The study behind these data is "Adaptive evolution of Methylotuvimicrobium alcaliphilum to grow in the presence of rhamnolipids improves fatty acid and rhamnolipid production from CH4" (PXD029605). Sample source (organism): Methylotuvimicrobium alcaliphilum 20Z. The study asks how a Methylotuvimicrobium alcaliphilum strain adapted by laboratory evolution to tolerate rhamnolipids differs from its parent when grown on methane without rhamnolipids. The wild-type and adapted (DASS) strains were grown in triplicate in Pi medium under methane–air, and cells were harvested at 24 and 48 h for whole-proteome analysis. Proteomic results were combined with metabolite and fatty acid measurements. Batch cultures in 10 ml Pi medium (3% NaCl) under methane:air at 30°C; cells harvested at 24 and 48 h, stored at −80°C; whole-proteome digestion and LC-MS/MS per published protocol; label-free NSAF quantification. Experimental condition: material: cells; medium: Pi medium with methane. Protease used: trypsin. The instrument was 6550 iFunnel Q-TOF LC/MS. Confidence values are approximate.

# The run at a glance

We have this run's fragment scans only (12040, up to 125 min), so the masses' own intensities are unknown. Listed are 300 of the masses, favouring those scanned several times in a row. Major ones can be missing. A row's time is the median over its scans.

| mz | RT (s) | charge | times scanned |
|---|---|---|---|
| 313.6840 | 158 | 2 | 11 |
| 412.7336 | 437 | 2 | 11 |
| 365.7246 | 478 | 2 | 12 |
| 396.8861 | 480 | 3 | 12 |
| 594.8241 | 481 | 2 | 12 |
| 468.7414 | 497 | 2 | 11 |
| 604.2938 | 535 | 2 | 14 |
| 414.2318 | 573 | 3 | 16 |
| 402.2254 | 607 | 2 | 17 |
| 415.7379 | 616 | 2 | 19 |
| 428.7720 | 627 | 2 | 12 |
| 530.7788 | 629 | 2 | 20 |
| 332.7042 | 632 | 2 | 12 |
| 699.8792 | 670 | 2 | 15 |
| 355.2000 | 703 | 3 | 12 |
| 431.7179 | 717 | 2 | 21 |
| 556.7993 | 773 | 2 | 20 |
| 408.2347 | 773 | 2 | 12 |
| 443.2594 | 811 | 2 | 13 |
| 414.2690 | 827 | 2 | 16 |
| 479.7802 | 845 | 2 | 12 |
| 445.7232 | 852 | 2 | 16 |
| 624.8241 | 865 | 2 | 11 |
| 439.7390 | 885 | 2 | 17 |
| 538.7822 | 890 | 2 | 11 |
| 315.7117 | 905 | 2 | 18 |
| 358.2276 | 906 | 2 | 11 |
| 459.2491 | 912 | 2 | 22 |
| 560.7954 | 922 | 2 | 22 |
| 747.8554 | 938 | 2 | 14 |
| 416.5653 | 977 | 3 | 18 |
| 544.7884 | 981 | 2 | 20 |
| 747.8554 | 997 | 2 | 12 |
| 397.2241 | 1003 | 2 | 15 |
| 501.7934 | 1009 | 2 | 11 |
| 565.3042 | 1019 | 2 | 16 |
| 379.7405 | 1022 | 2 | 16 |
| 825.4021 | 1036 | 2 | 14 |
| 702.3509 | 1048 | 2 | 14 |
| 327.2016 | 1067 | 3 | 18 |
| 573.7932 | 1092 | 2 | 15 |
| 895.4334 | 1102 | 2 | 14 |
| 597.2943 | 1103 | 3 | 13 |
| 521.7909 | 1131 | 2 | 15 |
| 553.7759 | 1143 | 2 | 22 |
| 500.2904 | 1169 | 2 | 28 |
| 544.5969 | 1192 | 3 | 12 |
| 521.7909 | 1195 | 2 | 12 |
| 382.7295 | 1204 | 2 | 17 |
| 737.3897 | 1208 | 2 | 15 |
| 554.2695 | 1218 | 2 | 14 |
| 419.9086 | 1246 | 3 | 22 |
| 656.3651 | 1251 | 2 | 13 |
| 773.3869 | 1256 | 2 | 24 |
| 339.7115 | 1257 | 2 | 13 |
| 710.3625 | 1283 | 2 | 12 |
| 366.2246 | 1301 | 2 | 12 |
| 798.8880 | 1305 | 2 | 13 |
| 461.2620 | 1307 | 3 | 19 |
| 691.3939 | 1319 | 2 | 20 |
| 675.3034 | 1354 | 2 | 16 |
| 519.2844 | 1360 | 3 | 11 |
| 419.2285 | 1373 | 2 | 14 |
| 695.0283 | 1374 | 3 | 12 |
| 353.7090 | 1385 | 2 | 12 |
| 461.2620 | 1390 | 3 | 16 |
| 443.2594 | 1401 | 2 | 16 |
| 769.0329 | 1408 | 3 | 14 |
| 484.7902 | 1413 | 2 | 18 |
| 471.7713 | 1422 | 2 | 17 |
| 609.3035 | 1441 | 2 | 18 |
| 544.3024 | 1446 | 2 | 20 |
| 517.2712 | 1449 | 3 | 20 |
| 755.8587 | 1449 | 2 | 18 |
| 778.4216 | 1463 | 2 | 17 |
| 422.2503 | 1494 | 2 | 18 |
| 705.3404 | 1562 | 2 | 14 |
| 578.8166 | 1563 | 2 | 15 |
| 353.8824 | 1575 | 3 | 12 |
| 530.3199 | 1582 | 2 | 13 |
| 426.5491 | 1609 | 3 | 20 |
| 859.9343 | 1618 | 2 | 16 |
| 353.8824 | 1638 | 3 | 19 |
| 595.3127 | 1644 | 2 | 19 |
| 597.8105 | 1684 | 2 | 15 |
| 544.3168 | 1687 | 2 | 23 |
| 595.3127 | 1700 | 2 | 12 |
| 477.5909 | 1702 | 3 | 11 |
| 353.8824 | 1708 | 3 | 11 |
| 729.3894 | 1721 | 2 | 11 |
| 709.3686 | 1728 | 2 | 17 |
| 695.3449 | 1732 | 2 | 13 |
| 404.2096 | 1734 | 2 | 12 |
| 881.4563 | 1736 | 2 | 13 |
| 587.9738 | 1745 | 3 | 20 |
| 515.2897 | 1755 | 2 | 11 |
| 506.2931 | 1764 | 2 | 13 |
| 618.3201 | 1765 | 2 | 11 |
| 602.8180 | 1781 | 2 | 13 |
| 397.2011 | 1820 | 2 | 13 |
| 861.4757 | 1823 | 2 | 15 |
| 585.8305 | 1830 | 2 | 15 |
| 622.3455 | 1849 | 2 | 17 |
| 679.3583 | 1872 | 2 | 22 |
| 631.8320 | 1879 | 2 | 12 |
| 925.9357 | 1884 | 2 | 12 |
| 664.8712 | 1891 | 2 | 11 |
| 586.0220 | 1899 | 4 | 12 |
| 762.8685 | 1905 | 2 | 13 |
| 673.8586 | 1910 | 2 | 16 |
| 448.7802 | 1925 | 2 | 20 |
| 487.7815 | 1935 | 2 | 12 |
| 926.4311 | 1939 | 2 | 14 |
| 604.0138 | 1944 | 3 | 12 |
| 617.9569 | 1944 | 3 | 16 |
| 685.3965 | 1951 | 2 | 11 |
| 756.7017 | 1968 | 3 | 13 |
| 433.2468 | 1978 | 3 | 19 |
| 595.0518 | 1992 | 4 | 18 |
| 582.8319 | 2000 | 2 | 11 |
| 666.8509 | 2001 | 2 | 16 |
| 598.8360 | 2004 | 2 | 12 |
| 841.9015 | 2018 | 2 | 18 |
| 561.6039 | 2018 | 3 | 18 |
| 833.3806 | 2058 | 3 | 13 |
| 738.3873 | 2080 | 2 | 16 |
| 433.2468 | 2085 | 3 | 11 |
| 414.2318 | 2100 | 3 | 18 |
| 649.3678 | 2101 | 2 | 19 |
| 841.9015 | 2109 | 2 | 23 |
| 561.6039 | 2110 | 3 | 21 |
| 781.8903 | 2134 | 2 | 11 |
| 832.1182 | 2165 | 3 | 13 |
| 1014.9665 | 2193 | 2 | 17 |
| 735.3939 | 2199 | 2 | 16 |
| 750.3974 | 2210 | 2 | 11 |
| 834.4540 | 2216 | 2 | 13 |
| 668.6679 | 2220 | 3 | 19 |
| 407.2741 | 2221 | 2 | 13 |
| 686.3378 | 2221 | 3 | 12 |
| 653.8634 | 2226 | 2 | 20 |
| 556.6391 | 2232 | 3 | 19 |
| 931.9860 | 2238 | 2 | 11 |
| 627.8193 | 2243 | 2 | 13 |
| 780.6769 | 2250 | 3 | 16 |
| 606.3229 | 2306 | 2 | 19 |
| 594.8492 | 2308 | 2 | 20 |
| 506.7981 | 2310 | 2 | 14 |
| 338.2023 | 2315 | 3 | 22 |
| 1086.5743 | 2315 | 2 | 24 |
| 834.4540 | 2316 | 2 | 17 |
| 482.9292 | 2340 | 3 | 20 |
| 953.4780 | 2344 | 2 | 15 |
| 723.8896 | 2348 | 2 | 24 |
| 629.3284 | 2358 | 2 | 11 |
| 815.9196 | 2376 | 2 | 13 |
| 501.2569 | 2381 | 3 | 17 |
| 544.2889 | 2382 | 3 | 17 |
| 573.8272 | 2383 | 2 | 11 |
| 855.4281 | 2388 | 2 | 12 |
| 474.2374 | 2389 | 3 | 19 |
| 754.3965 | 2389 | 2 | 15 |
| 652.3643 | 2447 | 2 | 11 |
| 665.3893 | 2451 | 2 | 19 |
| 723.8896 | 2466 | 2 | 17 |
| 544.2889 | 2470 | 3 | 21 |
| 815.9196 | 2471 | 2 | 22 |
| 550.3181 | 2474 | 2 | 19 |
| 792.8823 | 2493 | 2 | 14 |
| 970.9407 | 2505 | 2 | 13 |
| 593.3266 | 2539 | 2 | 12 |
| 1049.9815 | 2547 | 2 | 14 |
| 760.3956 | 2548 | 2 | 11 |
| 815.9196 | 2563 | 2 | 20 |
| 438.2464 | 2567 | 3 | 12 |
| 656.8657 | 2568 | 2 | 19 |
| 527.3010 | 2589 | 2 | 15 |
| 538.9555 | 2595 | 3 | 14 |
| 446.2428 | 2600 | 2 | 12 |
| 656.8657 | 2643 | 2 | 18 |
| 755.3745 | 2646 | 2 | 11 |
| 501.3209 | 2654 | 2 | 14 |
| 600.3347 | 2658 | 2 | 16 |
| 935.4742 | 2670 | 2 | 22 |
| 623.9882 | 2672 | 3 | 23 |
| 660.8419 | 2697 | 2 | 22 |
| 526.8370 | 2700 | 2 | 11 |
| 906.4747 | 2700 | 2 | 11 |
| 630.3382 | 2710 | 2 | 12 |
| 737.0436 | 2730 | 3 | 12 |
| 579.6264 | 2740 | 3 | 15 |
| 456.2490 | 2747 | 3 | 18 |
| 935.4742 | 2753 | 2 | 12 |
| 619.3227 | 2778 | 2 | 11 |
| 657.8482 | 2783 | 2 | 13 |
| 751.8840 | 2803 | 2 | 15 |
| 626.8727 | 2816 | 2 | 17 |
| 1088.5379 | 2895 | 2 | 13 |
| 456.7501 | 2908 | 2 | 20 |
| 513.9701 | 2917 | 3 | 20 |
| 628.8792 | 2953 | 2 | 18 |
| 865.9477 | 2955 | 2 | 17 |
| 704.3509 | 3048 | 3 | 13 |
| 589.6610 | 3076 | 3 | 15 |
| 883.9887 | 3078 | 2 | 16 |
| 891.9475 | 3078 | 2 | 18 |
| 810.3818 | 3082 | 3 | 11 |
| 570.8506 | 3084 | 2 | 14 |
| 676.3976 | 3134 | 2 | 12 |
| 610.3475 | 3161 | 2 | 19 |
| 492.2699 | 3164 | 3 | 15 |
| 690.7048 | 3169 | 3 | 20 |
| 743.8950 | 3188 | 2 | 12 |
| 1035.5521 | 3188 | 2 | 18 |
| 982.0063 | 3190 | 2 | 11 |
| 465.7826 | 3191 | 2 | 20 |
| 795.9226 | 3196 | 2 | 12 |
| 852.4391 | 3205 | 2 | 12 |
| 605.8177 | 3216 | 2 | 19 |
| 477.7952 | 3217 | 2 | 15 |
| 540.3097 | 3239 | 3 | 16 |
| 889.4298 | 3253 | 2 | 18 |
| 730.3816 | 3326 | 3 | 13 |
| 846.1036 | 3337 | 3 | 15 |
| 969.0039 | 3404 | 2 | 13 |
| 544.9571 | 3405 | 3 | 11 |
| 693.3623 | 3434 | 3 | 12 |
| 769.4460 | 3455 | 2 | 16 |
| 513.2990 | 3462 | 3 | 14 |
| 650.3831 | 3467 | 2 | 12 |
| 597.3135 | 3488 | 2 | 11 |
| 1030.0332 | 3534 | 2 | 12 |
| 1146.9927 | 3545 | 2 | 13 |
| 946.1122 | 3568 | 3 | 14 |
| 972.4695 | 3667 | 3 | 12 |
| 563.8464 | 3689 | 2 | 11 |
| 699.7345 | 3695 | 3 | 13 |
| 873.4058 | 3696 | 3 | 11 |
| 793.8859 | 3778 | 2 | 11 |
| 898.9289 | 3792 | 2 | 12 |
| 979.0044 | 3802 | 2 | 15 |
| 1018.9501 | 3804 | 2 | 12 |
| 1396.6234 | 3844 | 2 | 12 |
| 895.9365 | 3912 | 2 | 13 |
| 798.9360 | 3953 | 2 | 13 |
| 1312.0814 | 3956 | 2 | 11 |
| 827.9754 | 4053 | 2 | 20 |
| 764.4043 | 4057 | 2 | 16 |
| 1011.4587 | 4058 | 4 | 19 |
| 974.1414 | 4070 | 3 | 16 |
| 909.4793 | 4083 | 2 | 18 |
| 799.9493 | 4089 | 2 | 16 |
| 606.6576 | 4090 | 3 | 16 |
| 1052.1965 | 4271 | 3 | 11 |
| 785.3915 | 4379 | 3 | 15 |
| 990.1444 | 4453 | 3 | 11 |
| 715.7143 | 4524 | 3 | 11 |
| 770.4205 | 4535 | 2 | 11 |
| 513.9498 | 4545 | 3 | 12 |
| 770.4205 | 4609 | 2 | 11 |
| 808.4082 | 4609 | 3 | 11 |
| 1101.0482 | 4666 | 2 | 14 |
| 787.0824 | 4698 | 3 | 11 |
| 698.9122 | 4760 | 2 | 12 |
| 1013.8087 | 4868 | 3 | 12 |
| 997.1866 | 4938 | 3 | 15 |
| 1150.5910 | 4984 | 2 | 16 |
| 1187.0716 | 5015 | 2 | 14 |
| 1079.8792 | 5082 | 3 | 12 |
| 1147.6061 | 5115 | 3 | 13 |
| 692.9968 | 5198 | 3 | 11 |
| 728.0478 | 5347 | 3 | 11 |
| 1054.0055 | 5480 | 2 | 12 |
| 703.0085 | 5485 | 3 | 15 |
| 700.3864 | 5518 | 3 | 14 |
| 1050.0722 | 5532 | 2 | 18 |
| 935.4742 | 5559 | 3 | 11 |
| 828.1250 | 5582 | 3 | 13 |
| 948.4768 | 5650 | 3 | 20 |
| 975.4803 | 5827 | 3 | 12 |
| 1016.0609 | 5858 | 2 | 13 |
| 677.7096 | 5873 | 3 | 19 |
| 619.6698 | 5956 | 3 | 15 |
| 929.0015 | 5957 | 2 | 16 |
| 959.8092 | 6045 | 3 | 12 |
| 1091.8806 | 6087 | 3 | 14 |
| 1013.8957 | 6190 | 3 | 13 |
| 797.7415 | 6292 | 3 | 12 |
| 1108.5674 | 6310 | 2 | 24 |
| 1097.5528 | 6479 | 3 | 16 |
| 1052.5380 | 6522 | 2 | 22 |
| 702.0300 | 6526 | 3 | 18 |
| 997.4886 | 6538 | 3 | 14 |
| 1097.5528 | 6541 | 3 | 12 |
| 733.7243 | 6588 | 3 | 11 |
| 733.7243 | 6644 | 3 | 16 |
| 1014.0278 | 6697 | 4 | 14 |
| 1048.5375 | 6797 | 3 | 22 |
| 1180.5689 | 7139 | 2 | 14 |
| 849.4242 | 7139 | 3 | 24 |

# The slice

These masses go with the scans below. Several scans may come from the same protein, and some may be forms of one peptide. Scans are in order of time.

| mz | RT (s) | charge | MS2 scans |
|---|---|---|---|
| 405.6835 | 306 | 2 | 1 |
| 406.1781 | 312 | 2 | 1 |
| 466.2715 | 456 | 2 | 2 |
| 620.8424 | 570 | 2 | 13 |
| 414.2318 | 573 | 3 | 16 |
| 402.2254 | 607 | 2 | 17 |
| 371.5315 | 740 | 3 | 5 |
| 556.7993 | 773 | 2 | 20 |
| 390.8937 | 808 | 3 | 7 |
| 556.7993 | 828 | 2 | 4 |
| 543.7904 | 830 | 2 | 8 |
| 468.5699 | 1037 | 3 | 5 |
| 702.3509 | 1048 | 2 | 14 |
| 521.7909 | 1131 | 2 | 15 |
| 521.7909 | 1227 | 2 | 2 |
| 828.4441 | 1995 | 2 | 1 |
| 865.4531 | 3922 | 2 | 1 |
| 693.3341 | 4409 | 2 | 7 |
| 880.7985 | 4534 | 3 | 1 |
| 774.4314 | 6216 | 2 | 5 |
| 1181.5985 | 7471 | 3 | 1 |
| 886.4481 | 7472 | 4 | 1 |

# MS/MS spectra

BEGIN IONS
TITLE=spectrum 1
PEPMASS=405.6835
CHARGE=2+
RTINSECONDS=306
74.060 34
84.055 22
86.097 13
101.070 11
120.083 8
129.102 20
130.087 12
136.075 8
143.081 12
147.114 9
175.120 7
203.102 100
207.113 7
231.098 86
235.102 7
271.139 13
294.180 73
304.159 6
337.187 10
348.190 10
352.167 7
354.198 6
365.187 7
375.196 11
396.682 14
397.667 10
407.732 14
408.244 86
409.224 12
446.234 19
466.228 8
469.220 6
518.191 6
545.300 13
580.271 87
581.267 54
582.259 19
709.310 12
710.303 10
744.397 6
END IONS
Candidate sequences:
* TENGDFK	0.99
Annotation:
| m/z | ion |
|---|---|
| 147.114 | y1 |
| 294.180 | y2 |
| 466.228 | y4 |
| 580.271 | y5 |
| 709.310 | y6 |
| 231.098 | b2 |
| 129.102 | y1-H2O |
| 130.087 | y1-NH3 |
| 74.060 | a1 |
| 203.102 | a2 |
| 396.682 | parent-H2O 2+ |
| 120.083 | imm(F) |

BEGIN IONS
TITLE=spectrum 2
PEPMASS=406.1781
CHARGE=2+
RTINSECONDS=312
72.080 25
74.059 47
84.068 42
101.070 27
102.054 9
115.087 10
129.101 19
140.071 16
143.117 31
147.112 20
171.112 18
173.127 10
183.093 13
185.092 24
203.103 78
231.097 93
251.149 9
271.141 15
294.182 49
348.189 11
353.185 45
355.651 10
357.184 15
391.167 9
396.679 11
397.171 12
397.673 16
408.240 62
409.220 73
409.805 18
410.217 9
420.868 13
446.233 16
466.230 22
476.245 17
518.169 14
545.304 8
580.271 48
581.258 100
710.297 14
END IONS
Compared with scan 1, this peptide measures about 0.99 Da heavier. Shared peaks include that scan's b2, y1, y2 and y4. Shifted by that mass: that scan's y5 to 581.258, y6 to 710.297.
Candidate sequences:
* TEN(+0.98)GDFK	0.98
Annotation:
| m/z | ion |
|---|---|
| 147.112 | y1 |
| 294.182 | y2 |
| 466.230 | y4 |
| 581.258 | y5 |
| 710.297 | y6 |
| 355.651 | y6 2+ |
| 231.097 | b2 |
| 518.169 | b5 |
| 129.101 | y1-H2O |
| 74.059 | a1 |
| 203.103 | a2 |
| 397.171 | parent-H2O 2+ |
| 102.054 | imm(E) |

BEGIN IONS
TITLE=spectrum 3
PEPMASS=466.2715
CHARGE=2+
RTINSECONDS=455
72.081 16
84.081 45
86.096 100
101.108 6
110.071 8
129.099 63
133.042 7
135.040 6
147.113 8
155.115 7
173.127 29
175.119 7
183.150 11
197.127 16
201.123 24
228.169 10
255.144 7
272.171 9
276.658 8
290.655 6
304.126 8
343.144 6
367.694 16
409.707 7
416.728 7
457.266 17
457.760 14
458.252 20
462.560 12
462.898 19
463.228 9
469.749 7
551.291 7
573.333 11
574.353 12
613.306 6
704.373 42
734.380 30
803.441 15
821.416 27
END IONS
Candidate sequences:
* KVMSITPR	0.99
Annotation:
| m/z | ion |
|---|---|
| 175.119 | y1 |
| 272.171 | y2 |
| 573.333 | y5 |
| 704.373 | y6 |
| 803.441 | y7 |
| 228.169 | b2 |
| 255.144 | y2-NH3 |
| 101.108 | a1 |
| 457.266 | parent-H2O 2+ |
| 457.760 | parent-NH3 2+ |
| 72.081 | imm(V) |
| 84.081 | imm(K-NH3) |
| 86.096 | imm(L/I) |

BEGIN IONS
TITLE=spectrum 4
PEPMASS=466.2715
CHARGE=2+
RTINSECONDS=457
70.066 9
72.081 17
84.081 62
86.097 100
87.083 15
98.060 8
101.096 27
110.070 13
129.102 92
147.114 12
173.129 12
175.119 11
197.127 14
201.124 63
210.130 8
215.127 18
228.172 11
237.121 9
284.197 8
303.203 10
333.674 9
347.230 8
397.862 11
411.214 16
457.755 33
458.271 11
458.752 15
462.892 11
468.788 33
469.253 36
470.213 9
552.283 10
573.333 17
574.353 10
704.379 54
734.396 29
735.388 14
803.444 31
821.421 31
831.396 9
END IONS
The same precursor as scan 3 and at about the same time. Shared peaks include that scan's b2, y1, y5, y6 and y7.
Candidate sequences:
* KVMSITPR	0.99
Annotation:
| m/z | ion |
|---|---|
| 175.119 | y1 |
| 573.333 | y5 |
| 704.379 | y6 |
| 803.444 | y7 |
| 228.172 | b2 |
| 457.755 | parent-NH3 2+ |
| 70.066 | imm(P) |
| 72.081 | imm(V) |
| 84.081 | imm(K-NH3) |
| 86.097 | imm(L/I) |

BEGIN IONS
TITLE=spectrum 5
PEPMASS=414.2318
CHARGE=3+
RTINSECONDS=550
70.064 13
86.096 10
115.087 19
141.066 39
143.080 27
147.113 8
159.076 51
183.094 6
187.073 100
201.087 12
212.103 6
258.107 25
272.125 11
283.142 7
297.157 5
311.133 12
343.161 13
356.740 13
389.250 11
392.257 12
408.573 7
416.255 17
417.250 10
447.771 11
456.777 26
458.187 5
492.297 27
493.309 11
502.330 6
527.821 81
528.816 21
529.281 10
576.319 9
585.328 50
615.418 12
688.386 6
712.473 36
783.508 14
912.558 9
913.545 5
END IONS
Candidate sequences:
* ADAAEAPLLNKK	0.99
Annotation:
| m/z | ion |
|---|---|
| 147.113 | y1 |
| 389.250 | y3 |
| 502.330 | y4 |
| 615.418 | y5 |
| 712.473 | y6 |
| 356.740 | y6 2+ |
| 783.508 | y7 |
| 392.257 | y7 2+ |
| 912.558 | y8 |
| 456.777 | y8 2+ |
| 492.297 | y9 2+ |
| 527.821 | y10 2+ |
| 585.328 | y11 2+ |
| 187.073 | b2 |
| 258.107 | b3 |
| 458.187 | b5 |
| 447.771 | y8-H2O 2+ |
| 576.319 | y11-H2O 2+ |
| 311.133 | b4-H2O |
| 159.076 | a2 |
| 115.087 | int. AA-CO |
| 143.080 | int. AA |
| 201.087 | int. AE |
| 272.125 | int. AAE |
| 343.161 | int. AAEA |
| 70.064 | imm(P) |
| 86.096 | imm(L/I) |

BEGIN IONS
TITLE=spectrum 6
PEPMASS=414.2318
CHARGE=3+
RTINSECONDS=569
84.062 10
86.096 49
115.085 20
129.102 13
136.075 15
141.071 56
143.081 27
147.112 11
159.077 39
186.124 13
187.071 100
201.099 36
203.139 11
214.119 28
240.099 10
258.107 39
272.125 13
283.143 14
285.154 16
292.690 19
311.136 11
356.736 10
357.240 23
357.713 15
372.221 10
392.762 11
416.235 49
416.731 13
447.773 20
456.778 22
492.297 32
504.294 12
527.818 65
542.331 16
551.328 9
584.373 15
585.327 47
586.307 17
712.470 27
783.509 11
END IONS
Same precursor as scan 5 and at about the same time. The peaks in common include scan 5's y1, y6, y6 2+, y7, y8 2+, y9 2+, y10 2+ and y11 2+.
Candidate sequences:
* ADAAEAPLLNKK	0.99
Annotation:
| m/z | ion |
|---|---|
| 147.112 | y1 |
| 712.470 | y6 |
| 356.736 | y6 2+ |
| 783.509 | y7 |
| 456.778 | y8 2+ |
| 492.297 | y9 2+ |
| 527.818 | y10 2+ |
| 585.327 | y11 2+ |
| 187.071 | b2 |
| 258.107 | b3 |
| 129.102 | y1-H2O |
| 372.221 | y3-NH3 |
| 447.773 | y8-H2O 2+ |
| 240.099 | b3-H2O |
| 311.136 | b4-H2O |
| 159.077 | a2 |
| 115.085 | int. AA-CO |
| 143.081 | int. AA |
| 272.125 | int. AAE |
| 86.096 | imm(L/I) |

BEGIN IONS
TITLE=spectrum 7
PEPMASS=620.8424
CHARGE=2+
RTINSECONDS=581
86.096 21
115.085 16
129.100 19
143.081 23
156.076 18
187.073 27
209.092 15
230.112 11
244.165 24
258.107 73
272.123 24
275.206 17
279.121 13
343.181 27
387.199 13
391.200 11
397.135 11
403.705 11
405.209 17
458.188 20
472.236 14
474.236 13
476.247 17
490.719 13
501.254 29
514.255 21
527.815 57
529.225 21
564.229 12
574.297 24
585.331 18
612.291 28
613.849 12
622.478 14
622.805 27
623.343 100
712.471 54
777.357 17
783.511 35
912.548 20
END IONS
The same neutral mass as scan 5, in a different charge state. Shared peaks include scan 5's b2, b3, b5, y6, y7, y8, y10 2+ and y11 2+.
Candidate sequences:
* ADAAEAPLLNKK	0.99
Annotation:
| m/z | ion |
|---|---|
| 275.206 | y2 |
| 712.471 | y6 |
| 783.511 | y7 |
| 912.548 | y8 |
| 527.815 | y10 2+ |
| 585.331 | y11 2+ |
| 187.073 | b2 |
| 258.107 | b3 |
| 458.188 | b5 |
| 529.225 | b6 |
| 129.100 | y1-H2O |
| 230.112 | a3 |
| 272.123 | int. AAE |
| 86.096 | imm(L/I) |

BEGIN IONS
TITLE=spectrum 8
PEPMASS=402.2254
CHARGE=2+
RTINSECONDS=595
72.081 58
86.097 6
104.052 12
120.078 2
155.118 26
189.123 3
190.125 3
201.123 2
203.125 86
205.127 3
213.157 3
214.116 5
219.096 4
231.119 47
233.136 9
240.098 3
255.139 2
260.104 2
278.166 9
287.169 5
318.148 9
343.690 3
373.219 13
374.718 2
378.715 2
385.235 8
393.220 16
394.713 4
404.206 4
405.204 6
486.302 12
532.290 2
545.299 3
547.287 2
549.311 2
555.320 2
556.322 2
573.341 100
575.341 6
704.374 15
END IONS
Candidate sequences:
* VMSITPR	0.99
Annotation:
| m/z | ion |
|---|---|
| 373.219 | y3 |
| 486.302 | y4 |
| 573.341 | y5 |
| 287.169 | y5 2+ |
| 704.374 | y6 |
| 231.119 | b2 |
| 318.148 | b3 |
| 532.290 | b5 |
| 555.320 | y5-H2O |
| 278.166 | y5-H2O 2+ |
| 343.690 | y6-H2O 2+ |
| 203.125 | a2 |
| 393.220 | parent-H2O 2+ |
| 201.123 | int. SI |
| 72.081 | imm(V) |
| 86.097 | imm(L/I) |
| 104.052 | imm(M) |

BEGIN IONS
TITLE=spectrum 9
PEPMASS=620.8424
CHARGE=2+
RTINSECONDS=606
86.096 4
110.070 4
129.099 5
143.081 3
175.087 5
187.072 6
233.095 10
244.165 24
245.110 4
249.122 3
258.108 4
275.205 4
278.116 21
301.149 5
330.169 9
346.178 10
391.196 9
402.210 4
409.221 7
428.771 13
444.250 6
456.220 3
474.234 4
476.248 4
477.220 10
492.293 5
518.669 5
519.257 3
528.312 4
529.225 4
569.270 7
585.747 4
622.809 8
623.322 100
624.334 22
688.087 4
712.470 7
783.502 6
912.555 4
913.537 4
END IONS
Same precursor as scan 7 and at about the same time. The peaks in common include that scan's b2, b3, b6, y2, y6, y7 and y8.
Candidate sequences:
* ADAAEAPLLNKK	0.90
Annotation:
| m/z | ion |
|---|---|
| 275.205 | y2 |
| 712.470 | y6 |
| 783.502 | y7 |
| 912.555 | y8 |
| 492.293 | y9 2+ |
| 187.072 | b2 |
| 258.108 | b3 |
| 529.225 | b6 |
| 86.096 | imm(L/I) |

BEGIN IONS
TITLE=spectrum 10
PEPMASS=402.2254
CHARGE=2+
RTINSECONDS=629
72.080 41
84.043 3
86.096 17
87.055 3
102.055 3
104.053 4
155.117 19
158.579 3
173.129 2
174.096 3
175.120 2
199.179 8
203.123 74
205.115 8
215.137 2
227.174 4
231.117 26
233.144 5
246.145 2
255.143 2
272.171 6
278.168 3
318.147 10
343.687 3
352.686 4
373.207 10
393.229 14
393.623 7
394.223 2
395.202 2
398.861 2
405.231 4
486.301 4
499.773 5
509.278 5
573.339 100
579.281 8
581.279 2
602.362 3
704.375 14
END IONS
The same precursor as scan 8. Recurring here: scan 8's b2, b3, y4, y5 and y6.
Candidate sequences:
* VMSITPR	0.98
Annotation:
| m/z | ion |
|---|---|
| 175.120 | y1 |
| 272.171 | y2 |
| 486.301 | y4 |
| 573.339 | y5 |
| 704.375 | y6 |
| 352.686 | y6 2+ |
| 231.117 | b2 |
| 318.147 | b3 |
| 255.143 | y2-NH3 |
| 278.168 | y5-H2O 2+ |
| 343.687 | y6-H2O 2+ |
| 203.123 | a2 |
| 215.137 | int. IT |
| 72.080 | imm(V) |
| 86.096 | imm(L/I) |
| 104.053 | imm(M) |

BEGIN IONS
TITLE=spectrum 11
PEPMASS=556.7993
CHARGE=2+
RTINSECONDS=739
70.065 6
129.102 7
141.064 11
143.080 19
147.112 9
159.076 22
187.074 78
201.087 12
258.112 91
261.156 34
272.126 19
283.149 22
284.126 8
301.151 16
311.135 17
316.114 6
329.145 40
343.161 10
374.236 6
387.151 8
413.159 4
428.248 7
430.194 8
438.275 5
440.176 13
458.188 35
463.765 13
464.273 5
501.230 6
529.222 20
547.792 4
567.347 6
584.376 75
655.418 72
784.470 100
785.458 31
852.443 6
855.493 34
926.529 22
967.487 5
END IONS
Compared with scan 7, this peptide measures about 128.09 Da lighter. The peaks in common include scan 7's b2, b3, b5 and b6. Moved by the same mass, divided by the ion's charge: scan 7's y6 to 584.376 (y5 here), y7 to 655.418 (y6 here), y8 to 784.470 (y7 here), y10 2+ to 463.765 (y9 2+ here).
Candidate sequences:
* ADAAEAPLLNK	0.99
Annotation:
| m/z | ion |
|---|---|
| 147.112 | y1 |
| 261.156 | y2 |
| 374.236 | y3 |
| 584.376 | y5 |
| 655.418 | y6 |
| 784.470 | y7 |
| 855.493 | y8 |
| 428.248 | y8 2+ |
| 926.529 | y9 |
| 463.765 | y9 2+ |
| 187.074 | b2 |
| 258.112 | b3 |
| 329.145 | b4 |
| 458.188 | b5 |
| 529.222 | b6 |
| 852.443 | b9 |
| 129.102 | y1-H2O |
| 567.347 | y5-NH3 |
| 311.135 | b4-H2O |
| 440.176 | b5-H2O |
| 159.076 | a2 |
| 301.151 | a4 |
| 430.194 | a5 |
| 501.230 | a6 |
| 547.792 | parent-H2O 2+ |
| 143.080 | int. AA |
| 201.087 | int. AE |
| 272.126 | int. AAE |
| 343.161 | int. AAEA |
| 387.151 | int. DAAE |
| 70.065 | imm(P) |

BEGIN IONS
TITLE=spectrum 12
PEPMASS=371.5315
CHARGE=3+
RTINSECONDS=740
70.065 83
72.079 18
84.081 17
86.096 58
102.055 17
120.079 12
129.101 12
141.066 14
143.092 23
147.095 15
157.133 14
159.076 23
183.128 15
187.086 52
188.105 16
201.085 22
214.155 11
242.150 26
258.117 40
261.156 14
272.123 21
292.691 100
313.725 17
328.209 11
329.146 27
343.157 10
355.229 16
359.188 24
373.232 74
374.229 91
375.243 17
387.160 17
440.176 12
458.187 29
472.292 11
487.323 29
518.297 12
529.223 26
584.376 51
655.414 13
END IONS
Same neutral mass as scan 11, at another charge and at about the same time. The peaks in common include that scan's b4, b5, b6, y2, y5 and y6.
Candidate sequences:
* ADAAEAPLLNK	0.90
Annotation:
| m/z | ion |
|---|---|
| 261.156 | y2 |
| 487.323 | y4 |
| 584.376 | y5 |
| 292.691 | y5 2+ |
| 655.414 | y6 |
| 328.209 | y6 2+ |
| 329.146 | b4 |
| 458.187 | b5 |
| 529.223 | b6 |
| 129.101 | y1-H2O |
| 440.176 | b5-H2O |
| 159.076 | a2 |
| 201.085 | int. AE |
| 272.123 | int. AAE |
| 70.065 | imm(P) |
| 84.081 | imm(K-NH3) |
| 86.096 | imm(L/I) |
| 102.055 | imm(E) |

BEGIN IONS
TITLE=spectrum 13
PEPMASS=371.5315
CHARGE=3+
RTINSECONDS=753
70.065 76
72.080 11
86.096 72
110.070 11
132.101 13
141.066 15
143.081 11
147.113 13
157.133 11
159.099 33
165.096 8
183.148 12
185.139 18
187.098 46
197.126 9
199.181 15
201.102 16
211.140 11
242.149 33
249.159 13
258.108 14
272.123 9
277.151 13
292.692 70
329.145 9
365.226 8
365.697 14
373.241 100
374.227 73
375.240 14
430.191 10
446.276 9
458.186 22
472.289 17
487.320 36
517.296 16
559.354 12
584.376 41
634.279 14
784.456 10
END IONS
Same precursor as scan 12 and at about the same time. Recurring here: scan 12's b4, b5, y4, y5 and y5 2+.
Candidate sequences:
* ADAAEAPLLNK	0.90
Annotation:
| m/z | ion |
|---|---|
| 147.113 | y1 |
| 487.320 | y4 |
| 584.376 | y5 |
| 292.692 | y5 2+ |
| 784.456 | y7 |
| 258.108 | b3 |
| 329.145 | b4 |
| 458.186 | b5 |
| 430.191 | a5 |
| 272.123 | int. AAE |
| 70.065 | imm(P) |
| 86.096 | imm(L/I) |

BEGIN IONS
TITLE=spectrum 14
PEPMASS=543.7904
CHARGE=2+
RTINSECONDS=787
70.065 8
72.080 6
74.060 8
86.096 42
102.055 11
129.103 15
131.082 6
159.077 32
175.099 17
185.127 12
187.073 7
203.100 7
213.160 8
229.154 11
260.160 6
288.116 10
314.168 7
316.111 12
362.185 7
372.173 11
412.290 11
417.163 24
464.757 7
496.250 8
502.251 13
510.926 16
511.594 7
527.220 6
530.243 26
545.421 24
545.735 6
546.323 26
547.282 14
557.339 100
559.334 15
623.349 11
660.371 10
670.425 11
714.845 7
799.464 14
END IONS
Candidate sequences:
* TGEEIPITAR	0.90
Annotation:
| m/z | ion |
|---|---|
| 557.339 | y5 |
| 670.425 | y6 |
| 799.464 | y7 |
| 464.757 | y8 2+ |
| 159.077 | b2 |
| 288.116 | b3 |
| 417.163 | b4 |
| 530.243 | b5 |
| 74.060 | a1 |
| 131.082 | a2 |
| 502.251 | a5 |
| 187.073 | int. GE |
| 316.111 | int. GEE |
| 372.173 | int. EEI |
| 70.065 | imm(P) |
| 86.096 | imm(L/I) |
| 102.055 | imm(E) |

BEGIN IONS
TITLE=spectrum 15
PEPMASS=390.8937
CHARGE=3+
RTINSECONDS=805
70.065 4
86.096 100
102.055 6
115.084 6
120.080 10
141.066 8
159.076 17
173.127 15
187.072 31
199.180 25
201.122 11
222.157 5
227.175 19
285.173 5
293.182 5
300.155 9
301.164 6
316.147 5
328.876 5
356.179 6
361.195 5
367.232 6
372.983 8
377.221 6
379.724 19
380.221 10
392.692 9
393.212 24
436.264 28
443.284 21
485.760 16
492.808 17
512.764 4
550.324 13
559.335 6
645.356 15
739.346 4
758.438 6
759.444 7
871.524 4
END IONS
Candidate sequences:
* ADILLSDPAKK	0.99
Annotation:
| m/z | ion |
|---|---|
| 645.356 | y6 |
| 758.438 | y7 |
| 379.724 | y7 2+ |
| 871.524 | y8 |
| 436.264 | y8 2+ |
| 492.808 | y9 2+ |
| 328.876 | y9 3+ |
| 550.324 | y10 2+ |
| 187.072 | b2 |
| 300.155 | b3 |
| 159.076 | a2 |
| 173.127 | int. LS-CO |
| 199.180 | int. IL-CO |
| 201.122 | int. LS |
| 227.175 | int. IL |
| 316.147 | int. LSD |
| 70.065 | imm(P) |
| 86.096 | imm(L/I) |

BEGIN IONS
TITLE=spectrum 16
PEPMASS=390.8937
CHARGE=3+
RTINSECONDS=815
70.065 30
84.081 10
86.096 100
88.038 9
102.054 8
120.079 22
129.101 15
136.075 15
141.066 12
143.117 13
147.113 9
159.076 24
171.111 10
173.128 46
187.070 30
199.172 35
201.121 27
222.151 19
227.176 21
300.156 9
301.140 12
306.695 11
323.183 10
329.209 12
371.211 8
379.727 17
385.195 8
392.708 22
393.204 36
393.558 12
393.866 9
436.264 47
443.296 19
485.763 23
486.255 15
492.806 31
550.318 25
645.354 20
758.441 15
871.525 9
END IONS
The same precursor as scan 15 and at about the same time. Recurring here: that scan's b3, y6, y7, y7 2+, y8, y8 2+, y9 2+ and y10 2+.
Candidate sequences:
* ADILLSDPAKK	0.99
Annotation:
| m/z | ion |
|---|---|
| 147.113 | y1 |
| 443.296 | y4 |
| 222.151 | y4 2+ |
| 645.354 | y6 |
| 323.183 | y6 2+ |
| 758.441 | y7 |
| 379.727 | y7 2+ |
| 871.525 | y8 |
| 436.264 | y8 2+ |
| 492.806 | y9 2+ |
| 550.318 | y10 2+ |
| 187.070 | b2 |
| 300.156 | b3 |
| 129.101 | y1-H2O |
| 371.211 | y7-NH3 2+ |
| 159.076 | a2 |
| 173.128 | int. LS-CO |
| 201.121 | int. LS |
| 227.176 | int. IL |
| 70.065 | imm(P) |
| 84.081 | imm(K-NH3) |
| 86.096 | imm(L/I) |
| 88.038 | imm(D) |

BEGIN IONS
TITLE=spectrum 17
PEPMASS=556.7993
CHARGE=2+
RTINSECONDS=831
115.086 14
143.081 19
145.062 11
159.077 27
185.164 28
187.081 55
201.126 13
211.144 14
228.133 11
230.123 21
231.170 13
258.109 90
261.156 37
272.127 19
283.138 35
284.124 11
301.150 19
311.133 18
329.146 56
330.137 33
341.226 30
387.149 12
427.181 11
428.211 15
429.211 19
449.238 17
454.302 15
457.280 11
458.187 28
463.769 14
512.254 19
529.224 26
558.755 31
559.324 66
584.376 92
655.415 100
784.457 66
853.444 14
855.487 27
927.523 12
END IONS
The same precursor as scan 11, but 2 min later. Shared peaks include that scan's b5, b6, y2, y5, y6, y7, y8 and y9 2+.
Candidate sequences:
* ADAAEAPLLNK	0.99
Annotation:
| m/z | ion |
|---|---|
| 261.156 | y2 |
| 584.376 | y5 |
| 655.415 | y6 |
| 784.457 | y7 |
| 855.487 | y8 |
| 463.769 | y9 2+ |
| 258.109 | b3 |
| 329.146 | b4 |
| 458.187 | b5 |
| 529.224 | b6 |
| 311.133 | b4-H2O |
| 159.077 | a2 |
| 301.150 | a4 |
| 115.086 | int. AA-CO |
| 143.081 | int. AA |
| 211.144 | int. PL |
| 228.133 | int. LN |
| 387.149 | int. DAAE |

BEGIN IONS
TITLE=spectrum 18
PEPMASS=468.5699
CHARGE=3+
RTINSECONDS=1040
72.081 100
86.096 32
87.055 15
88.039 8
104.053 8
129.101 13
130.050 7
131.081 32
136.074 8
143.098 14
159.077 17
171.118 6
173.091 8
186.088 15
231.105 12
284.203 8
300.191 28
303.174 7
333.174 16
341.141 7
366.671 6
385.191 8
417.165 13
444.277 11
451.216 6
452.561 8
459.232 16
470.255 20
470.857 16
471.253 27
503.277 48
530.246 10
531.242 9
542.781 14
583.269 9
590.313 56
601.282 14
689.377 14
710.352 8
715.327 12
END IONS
Candidate sequences:
* SAEELANVSGIGEK	0.99
Annotation:
| m/z | ion |
|---|---|
| 333.174 | y3 |
| 503.277 | y5 |
| 590.313 | y6 |
| 689.377 | y7 |
| 159.077 | b2 |
| 417.165 | b4 |
| 530.246 | b5 |
| 601.282 | b6 |
| 715.327 | b7 |
| 129.101 | y1-H2O |
| 583.269 | b6-H2O |
| 131.081 | a2 |
| 186.088 | int. AN |
| 72.081 | imm(V) |
| 86.096 | imm(L/I) |
| 87.055 | imm(N) |

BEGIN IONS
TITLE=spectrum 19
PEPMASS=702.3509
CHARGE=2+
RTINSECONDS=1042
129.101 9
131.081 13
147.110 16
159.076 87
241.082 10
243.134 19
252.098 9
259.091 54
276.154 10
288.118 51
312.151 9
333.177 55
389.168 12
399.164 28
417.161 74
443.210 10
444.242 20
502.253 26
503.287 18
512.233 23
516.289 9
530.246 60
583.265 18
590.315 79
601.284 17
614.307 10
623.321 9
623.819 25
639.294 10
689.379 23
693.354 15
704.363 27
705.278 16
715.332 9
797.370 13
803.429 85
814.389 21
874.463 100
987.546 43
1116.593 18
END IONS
Same neutral mass as scan 18, in a different charge state and at about the same time. Recurring here: scan 18's b4, b5, b6, b7, y3, y5, y6 and y7.
Candidate sequences:
* SAEELANVSGIGEK	0.99
Annotation:
| m/z | ion |
|---|---|
| 276.154 | y2 |
| 333.177 | y3 |
| 503.287 | y5 |
| 590.315 | y6 |
| 689.379 | y7 |
| 803.429 | y8 |
| 874.463 | y9 |
| 987.546 | y10 |
| 1116.593 | y11 |
| 623.321 | y12 2+ |
| 159.076 | b2 |
| 288.118 | b3 |
| 417.161 | b4 |
| 530.246 | b5 |
| 601.284 | b6 |
| 715.332 | b7 |
| 814.389 | b8 |
| 129.101 | y1-H2O |
| 614.307 | y12-H2O 2+ |
| 512.233 | b5-H2O |
| 583.265 | b6-H2O |
| 797.370 | b8-NH3 |
| 131.081 | a2 |
| 389.168 | a4 |
| 502.253 | a5 |
| 693.354 | parent-H2O 2+ |
| 241.082 | int. EE-H2O |
| 243.134 | int. EL |
| 259.091 | int. EE |

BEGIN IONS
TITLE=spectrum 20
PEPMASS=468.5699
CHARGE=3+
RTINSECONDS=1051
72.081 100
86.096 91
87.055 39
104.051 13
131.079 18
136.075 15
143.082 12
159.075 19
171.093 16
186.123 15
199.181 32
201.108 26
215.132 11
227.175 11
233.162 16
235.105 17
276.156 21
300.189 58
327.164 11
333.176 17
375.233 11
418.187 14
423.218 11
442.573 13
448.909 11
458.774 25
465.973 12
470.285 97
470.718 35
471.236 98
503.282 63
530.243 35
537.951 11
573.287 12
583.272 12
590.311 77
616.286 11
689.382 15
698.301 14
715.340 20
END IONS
The same precursor as scan 18 and at about the same time. Recurring here: scan 18's b2, b5, y3, y5, y6 and y7.
Candidate sequences:
* SAEELANVSGIGEK	0.99
Annotation:
| m/z | ion |
|---|---|
| 276.156 | y2 |
| 333.176 | y3 |
| 503.282 | y5 |
| 590.311 | y6 |
| 689.382 | y7 |
| 159.075 | b2 |
| 530.243 | b5 |
| 573.287 | y6-NH3 |
| 583.272 | b6-H2O |
| 698.301 | b7-NH3 |
| 131.079 | a2 |
| 72.081 | imm(V) |
| 86.096 | imm(L/I) |
| 87.055 | imm(N) |

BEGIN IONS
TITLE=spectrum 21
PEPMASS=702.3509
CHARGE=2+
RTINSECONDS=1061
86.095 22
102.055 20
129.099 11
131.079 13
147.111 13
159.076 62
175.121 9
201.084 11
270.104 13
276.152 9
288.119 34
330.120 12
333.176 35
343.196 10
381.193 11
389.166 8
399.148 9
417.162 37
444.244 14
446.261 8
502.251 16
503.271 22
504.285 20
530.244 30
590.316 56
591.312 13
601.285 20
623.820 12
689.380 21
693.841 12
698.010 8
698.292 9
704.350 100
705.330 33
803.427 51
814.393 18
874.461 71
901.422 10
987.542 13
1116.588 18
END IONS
The same precursor as scan 19 and at about the same time. Shared peaks include scan 19's y2, y3, y6, y7, y8, y9, y10 and y11.
Candidate sequences:
* SAEELANVSGIGEK	0.99
Annotation:
| m/z | ion |
|---|---|
| 147.111 | y1 |
| 276.152 | y2 |
| 333.176 | y3 |
| 446.261 | y4 |
| 590.316 | y6 |
| 689.380 | y7 |
| 803.427 | y8 |
| 874.461 | y9 |
| 987.542 | y10 |
| 1116.588 | y11 |
| 159.076 | b2 |
| 288.119 | b3 |
| 417.162 | b4 |
| 530.244 | b5 |
| 601.285 | b6 |
| 814.393 | b8 |
| 901.422 | b9 |
| 270.104 | b3-H2O |
| 399.148 | b4-H2O |
| 698.292 | b7-NH3 |
| 389.166 | a4 |
| 502.251 | a5 |
| 693.841 | parent-NH3 2+ |
| 86.095 | imm(L/I) |
| 102.055 | imm(E) |

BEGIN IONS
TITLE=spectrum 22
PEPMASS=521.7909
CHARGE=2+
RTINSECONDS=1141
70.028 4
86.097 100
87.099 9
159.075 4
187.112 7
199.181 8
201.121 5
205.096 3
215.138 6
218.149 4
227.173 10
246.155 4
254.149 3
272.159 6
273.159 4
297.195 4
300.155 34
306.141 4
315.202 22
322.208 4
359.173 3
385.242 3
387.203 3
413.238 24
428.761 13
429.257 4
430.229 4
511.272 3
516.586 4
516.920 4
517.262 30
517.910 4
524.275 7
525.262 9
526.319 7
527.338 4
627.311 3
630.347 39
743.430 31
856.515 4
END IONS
Relative to scan 15, the neutral mass is about 128.09 Da lighter. The peaks in common include that scan's b3. Shifted by that mass, divided by the ion's charge: scan 15's y6 to 517.262 (y5 here), y7 to 630.347 (y6 here), y8 to 743.430 (y7 here), y9 2+ to 428.761 (y8 2+ here).
Candidate sequences:
* ADILLSDPAK	0.99
Annotation:
| m/z | ion |
|---|---|
| 218.149 | y2 |
| 315.202 | y3 |
| 430.229 | y4 |
| 517.262 | y5 |
| 630.347 | y6 |
| 743.430 | y7 |
| 856.515 | y8 |
| 428.761 | y8 2+ |
| 300.155 | b3 |
| 413.238 | b4 |
| 526.319 | b5 |
| 201.121 | y2-NH3 |
| 159.075 | a2 |
| 272.159 | a3 |
| 385.242 | a4 |
| 199.181 | int. IL-CO |
| 227.173 | int. IL |
| 86.097 | imm(L/I) |
| 87.099 | imm(L/I) isotope |

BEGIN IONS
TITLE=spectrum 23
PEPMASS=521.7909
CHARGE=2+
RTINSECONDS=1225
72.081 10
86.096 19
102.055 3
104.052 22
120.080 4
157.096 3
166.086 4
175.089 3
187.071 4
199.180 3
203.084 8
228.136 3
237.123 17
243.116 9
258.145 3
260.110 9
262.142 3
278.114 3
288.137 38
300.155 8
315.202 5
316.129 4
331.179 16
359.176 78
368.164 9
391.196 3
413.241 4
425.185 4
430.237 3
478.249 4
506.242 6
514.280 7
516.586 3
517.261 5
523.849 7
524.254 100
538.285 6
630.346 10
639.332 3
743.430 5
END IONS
Same precursor as scan 22. The peaks in common include that scan's b3, b4, y3, y5, y6 and y7.
Candidate sequences:
* ADILLSDPAK	0.90
Annotation:
| m/z | ion |
|---|---|
| 315.202 | y3 |
| 517.261 | y5 |
| 630.346 | y6 |
| 743.430 | y7 |
| 187.071 | b2 |
| 300.155 | b3 |
| 413.241 | b4 |
| 86.096 | imm(L/I) |

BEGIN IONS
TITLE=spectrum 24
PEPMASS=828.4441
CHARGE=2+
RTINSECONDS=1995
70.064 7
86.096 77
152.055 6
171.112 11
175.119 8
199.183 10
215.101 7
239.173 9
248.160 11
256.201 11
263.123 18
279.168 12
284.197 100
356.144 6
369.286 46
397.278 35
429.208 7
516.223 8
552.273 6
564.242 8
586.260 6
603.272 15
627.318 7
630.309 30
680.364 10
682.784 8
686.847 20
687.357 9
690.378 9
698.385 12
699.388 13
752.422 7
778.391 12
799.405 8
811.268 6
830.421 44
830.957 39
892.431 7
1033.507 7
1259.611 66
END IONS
Candidate sequences:
* IGLLPEEDVQQSVTK	0.99
Annotation:
| m/z | ion |
|---|---|
| 248.160 | y2 |
| 690.378 | y6 |
| 1033.507 | y9 |
| 1259.611 | y11 |
| 630.309 | y11 2+ |
| 686.847 | y12 2+ |
| 171.112 | b2 |
| 284.197 | b3 |
| 397.278 | b4 |
| 752.422 | b7 |
| 256.201 | a3 |
| 369.286 | a4 |
| 215.101 | int. DV |
| 356.144 | int. PEE |
| 70.064 | imm(P) |
| 86.096 | imm(L/I) |

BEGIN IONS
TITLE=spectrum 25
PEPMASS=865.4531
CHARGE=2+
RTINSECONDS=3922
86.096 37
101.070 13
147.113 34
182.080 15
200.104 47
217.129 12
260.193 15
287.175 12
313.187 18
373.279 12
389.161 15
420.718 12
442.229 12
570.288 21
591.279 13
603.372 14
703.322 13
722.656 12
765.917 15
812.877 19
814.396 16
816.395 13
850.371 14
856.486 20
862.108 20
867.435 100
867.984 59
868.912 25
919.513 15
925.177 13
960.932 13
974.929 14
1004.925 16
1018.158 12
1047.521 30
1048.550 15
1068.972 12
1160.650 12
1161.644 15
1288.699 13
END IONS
Candidate sequences:
* AQLEQIEDSLTEIIK	0.90
Annotation:
| m/z | ion |
|---|---|
| 147.113 | y1 |
| 260.193 | y2 |
| 373.279 | y3 |
| 603.372 | y5 |
| 1160.650 | y10 |
| 1288.699 | y11 |
| 765.917 | y13 2+ |
| 200.104 | b2 |
| 313.187 | b3 |
| 442.229 | b4 |
| 570.288 | b5 |
| 86.096 | imm(L/I) |
| 101.070 | imm(Q) |
| 1161.644 | y10 isotope |

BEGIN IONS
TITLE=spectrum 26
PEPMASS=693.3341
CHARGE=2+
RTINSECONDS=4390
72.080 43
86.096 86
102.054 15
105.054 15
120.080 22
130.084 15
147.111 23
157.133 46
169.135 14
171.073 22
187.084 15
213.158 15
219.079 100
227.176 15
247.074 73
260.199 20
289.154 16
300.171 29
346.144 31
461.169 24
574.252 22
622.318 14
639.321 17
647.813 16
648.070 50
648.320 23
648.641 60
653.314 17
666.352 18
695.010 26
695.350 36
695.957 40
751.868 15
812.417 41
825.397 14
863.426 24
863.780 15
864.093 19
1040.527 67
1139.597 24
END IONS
Candidate sequences:
* DMVDLFFEEIK	0.99
Annotation:
| m/z | ion |
|---|---|
| 147.111 | y1 |
| 260.199 | y2 |
| 812.417 | y6 |
| 1040.527 | y8 |
| 1139.597 | y9 |
| 247.074 | b2 |
| 346.144 | b3 |
| 461.169 | b4 |
| 574.252 | b5 |
| 130.084 | y1-NH3 |
| 648.320 | y5-NH3 |
| 219.079 | a2 |
| 72.080 | imm(V) |
| 86.096 | imm(L/I) |
| 102.054 | imm(E) |
| 120.080 | imm(F) |

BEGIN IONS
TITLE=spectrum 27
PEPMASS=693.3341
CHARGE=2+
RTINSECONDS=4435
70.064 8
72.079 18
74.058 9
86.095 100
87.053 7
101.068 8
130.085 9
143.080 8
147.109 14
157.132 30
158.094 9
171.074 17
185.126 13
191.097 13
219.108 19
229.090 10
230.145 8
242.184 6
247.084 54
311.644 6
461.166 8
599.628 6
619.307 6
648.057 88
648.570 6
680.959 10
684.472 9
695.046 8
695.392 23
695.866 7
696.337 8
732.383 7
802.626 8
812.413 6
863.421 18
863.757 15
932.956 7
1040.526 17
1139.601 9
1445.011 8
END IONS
Same precursor as scan 26. The peaks in common include that scan's b4, y6, y8 and y9.
Candidate sequences:
* DMVDLFFEEIK	0.90
Annotation:
| m/z | ion |
|---|---|
| 812.413 | y6 |
| 1040.526 | y8 |
| 1139.601 | y9 |
| 461.166 | b4 |
| 130.085 | y1-NH3 |
| 242.184 | y2-H2O |
| 72.079 | imm(V) |
| 86.095 | imm(L/I) |

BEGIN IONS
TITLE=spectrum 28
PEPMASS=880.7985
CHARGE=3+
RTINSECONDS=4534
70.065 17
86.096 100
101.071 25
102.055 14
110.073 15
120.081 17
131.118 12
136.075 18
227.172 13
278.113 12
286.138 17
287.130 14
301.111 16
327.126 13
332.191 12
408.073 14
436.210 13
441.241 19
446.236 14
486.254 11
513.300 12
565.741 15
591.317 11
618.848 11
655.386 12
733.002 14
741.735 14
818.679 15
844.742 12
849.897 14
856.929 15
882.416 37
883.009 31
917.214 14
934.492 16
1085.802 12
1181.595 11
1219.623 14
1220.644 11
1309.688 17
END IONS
Candidate sequences:
* IIAQSPAEAADLQIGDIIVEFNGQK	0.90
Annotation:
| m/z | ion |
|---|---|
| 332.191 | y3 |
| 446.236 | y4 |
| 934.492 | y8 |
| 1219.623 | y11 |
| 227.172 | b2 |
| 513.300 | b5 |
| 286.138 | int. IGD |
| 70.065 | imm(P) |
| 86.096 | imm(L/I) |
| 101.071 | imm(Q) |
| 102.055 | imm(E) |
| 120.081 | imm(F) |

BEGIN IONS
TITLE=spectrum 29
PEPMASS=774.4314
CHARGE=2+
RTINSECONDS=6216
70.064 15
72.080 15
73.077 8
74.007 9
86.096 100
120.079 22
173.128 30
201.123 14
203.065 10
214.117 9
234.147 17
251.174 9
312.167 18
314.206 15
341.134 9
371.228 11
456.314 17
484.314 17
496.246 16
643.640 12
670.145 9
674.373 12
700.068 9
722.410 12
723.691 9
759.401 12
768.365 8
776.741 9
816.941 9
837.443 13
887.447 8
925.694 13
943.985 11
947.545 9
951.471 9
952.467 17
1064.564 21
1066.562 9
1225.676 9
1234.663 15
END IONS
Candidate sequences:
* SLLGIINDILDFSK	0.99
Annotation:
| m/z | ion |
|---|---|
| 234.147 | y2 |
| 496.246 | y4 |
| 722.410 | y6 |
| 837.443 | y7 |
| 951.471 | y8 |
| 1064.564 | y9 |
| 1234.663 | y11 |
| 674.373 | y12 2+ |
| 201.123 | b2 |
| 314.206 | b3 |
| 371.228 | b4 |
| 484.314 | b5 |
| 173.128 | a2 |
| 456.314 | a5 |
| 86.096 | imm(L/I) |
| 120.079 | imm(F) |

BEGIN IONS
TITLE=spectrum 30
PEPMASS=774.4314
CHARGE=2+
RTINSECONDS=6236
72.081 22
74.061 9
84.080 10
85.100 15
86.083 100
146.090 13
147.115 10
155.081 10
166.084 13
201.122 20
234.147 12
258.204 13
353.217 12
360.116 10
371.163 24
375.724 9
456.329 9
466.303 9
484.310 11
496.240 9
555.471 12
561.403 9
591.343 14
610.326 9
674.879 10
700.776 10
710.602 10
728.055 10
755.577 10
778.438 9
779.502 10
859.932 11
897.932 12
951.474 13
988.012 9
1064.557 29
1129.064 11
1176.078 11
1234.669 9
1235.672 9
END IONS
The same precursor as scan 29 and at about the same time. Shared peaks include scan 29's b2, b5, y2, y4, y8, y9 and y11.
Candidate sequences:
* SLLGIINDILDFSK	0.99
Annotation:
| m/z | ion |
|---|---|
| 147.115 | y1 |
| 234.147 | y2 |
| 496.240 | y4 |
| 951.474 | y8 |
| 1064.557 | y9 |
| 1234.669 | y11 |
| 201.122 | b2 |
| 484.310 | b5 |
| 353.217 | b4-H2O |
| 466.303 | b5-H2O |
| 84.080 | imm(K-NH3) |
| 1235.672 | y11 isotope |

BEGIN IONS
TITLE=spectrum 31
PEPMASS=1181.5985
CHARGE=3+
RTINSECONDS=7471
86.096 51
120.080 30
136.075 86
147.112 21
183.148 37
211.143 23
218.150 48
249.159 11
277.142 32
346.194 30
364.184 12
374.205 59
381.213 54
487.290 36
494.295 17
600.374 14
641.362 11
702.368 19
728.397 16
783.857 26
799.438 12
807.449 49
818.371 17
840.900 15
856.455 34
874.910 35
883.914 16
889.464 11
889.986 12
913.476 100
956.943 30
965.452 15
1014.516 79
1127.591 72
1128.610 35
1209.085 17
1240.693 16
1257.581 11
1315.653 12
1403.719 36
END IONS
Candidate sequences:
* DTDFTPSHIIEFYLSYPIYIITGGASFLYAK	0.98
Annotation:
| m/z | ion |
|---|---|
| 147.112 | y1 |
| 218.150 | y2 |
| 381.213 | y3 |
| 494.295 | y4 |
| 641.362 | y5 |
| 728.397 | y6 |
| 799.438 | y7 |
| 856.455 | y8 |
| 913.476 | y9 |
| 1014.516 | y10 |
| 1240.693 | y12 |
| 807.449 | y15 2+ |
| 783.857 | b13 2+ |
| 883.914 | b15 2+ |
| 965.452 | b16 2+ |
| 1315.653 | b22 2+ |
| 364.184 | y3-NH3 |
| 874.910 | b15-H2O 2+ |
| 183.148 | int. PI-CO |
| 211.143 | int. PI |
| 374.205 | int. YPI |
| 487.290 | int. PIYI |
| 600.374 | int. PIYII |
| 86.096 | imm(L/I) |
| 120.080 | imm(F) |
| 136.075 | imm(Y) |

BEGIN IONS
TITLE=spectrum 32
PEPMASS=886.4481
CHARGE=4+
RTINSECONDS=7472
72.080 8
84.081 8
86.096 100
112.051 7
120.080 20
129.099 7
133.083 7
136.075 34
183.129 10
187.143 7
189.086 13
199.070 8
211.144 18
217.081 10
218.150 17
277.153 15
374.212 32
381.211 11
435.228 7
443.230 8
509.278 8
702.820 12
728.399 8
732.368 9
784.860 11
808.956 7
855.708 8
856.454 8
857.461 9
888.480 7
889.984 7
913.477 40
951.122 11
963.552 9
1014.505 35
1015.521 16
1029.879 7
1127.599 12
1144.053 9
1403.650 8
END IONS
Same neutral mass as scan 31, in a different charge state and at about the same time. Recurring here: scan 31's y2, y3, y6, y8, y9 and y10.
Candidate sequences:
* DTDFTPSHIIEFYLSYPIYIITGGASFLYAK	0.90
Annotation:
| m/z | ion |
|---|---|
| 218.150 | y2 |
| 381.211 | y3 |
| 728.399 | y6 |
| 856.454 | y8 |
| 913.477 | y9 |
| 1014.505 | y10 |
| 1127.599 | y11 |
| 217.081 | b2 |
| 1403.650 | b12 |
| 199.070 | b2-H2O |
| 189.086 | a2 |
| 211.144 | int. PI |
| 277.153 | int. YL |
| 84.081 | imm(K-NH3) |
| 86.096 | imm(L/I) |
| 120.080 | imm(F) |
| 136.075 | imm(Y) |

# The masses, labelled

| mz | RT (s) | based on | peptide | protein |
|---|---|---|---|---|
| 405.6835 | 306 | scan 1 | TENGDFK | Competence protein ComEA helix-hairpin-helix repeat protein (G4SXM8) |
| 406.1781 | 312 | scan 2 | TEN(+0.98)GDFK | Competence protein ComEA helix-hairpin-helix repeat protein (G4SXM8) |
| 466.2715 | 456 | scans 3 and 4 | KVMSITPR | pmoC |
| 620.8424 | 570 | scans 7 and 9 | ADAAEAPLLNKK | pmoC |
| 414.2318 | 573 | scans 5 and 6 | ADAAEAPLLNKK | pmoC |
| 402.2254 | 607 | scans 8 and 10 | VMSITPR | pmoC |
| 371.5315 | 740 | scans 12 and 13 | ADAAEAPLLNK | pmoC |
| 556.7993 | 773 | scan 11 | ADAAEAPLLNK | pmoC |
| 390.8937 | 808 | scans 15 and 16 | ADILLSDPAKK | Competence protein ComEA helix-hairpin-helix repeat protein (G4SXM8) |
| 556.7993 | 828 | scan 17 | ADAAEAPLLNK | pmoC |
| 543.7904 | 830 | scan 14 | TGEEIPITAR | ihfA |
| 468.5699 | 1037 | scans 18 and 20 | SAEELANVSGIGEK | Competence protein ComEA helix-hairpin-helix repeat protein (G4SXM8) |
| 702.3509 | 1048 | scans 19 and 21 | SAEELANVSGIGEK | Competence protein ComEA helix-hairpin-helix repeat protein (G4SXM8) |
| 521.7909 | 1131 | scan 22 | ADILLSDPAK | Competence protein ComEA helix-hairpin-helix repeat protein (G4SXM8) |
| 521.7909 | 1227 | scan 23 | ADILLSDPAK | Competence protein ComEA helix-hairpin-helix repeat protein (G4SXM8) |
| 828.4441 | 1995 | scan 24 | IGLLPEEDVQQSVTK | mucD |
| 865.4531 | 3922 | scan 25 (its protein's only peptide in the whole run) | AQLEQIEDSLTEIIK | Pilus assembly protein PilO (G4T492) (rests on one peptide) |
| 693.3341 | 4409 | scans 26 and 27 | DMVDLFFEEIK | ihfA |
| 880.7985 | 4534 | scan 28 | IIAQSPAEAADLQIGDIIVEFNGQK | mucD |
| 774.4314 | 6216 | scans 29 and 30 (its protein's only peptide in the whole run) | SLLGIINDILDFSK | histidine kinase (G4SYL0) (rests on one peptide) |
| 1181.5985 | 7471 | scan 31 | DTDFTPSHIIEFYLSYPIYIITGGASFLYAK | pmoC |
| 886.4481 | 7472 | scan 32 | DTDFTPSHIIEFYLSYPIYIITGGASFLYAK | pmoC |

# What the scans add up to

- Scans 1, 2, 15, 16, 18, 19, 20, 21, 22 and 23: 4 peptides of Competence protein ComEA helix-hairpin-helix repeat protein (MEALZ_0383, G4SXM8). These scans cover residues 50-70 and 77-87 of its 87 residues.
- Scans 3, 4, 5, 6, 7, 8, 9, 10, 11, 12, 13, 17, 31 and 32: 5 peptides of Particulate methane monooxygenase, C subunit (pmoC, G4SZ62). These scans cover residues 10-21, 90-97 and 138-168 of its 250 residues.
- Scans 14, 26 and 27: 2 peptides of Integration host factor subunit alpha (ihfA, G4T3A3). These scans cover residues 25-35 and 67-76 of its 98 residues.
- Scans 24 and 28: 2 peptides of Probable periplasmic serine endoprotease DegP-like (mucD, G4SZY3). These scans cover residues 292-316 and 353-367 of its 465 residues.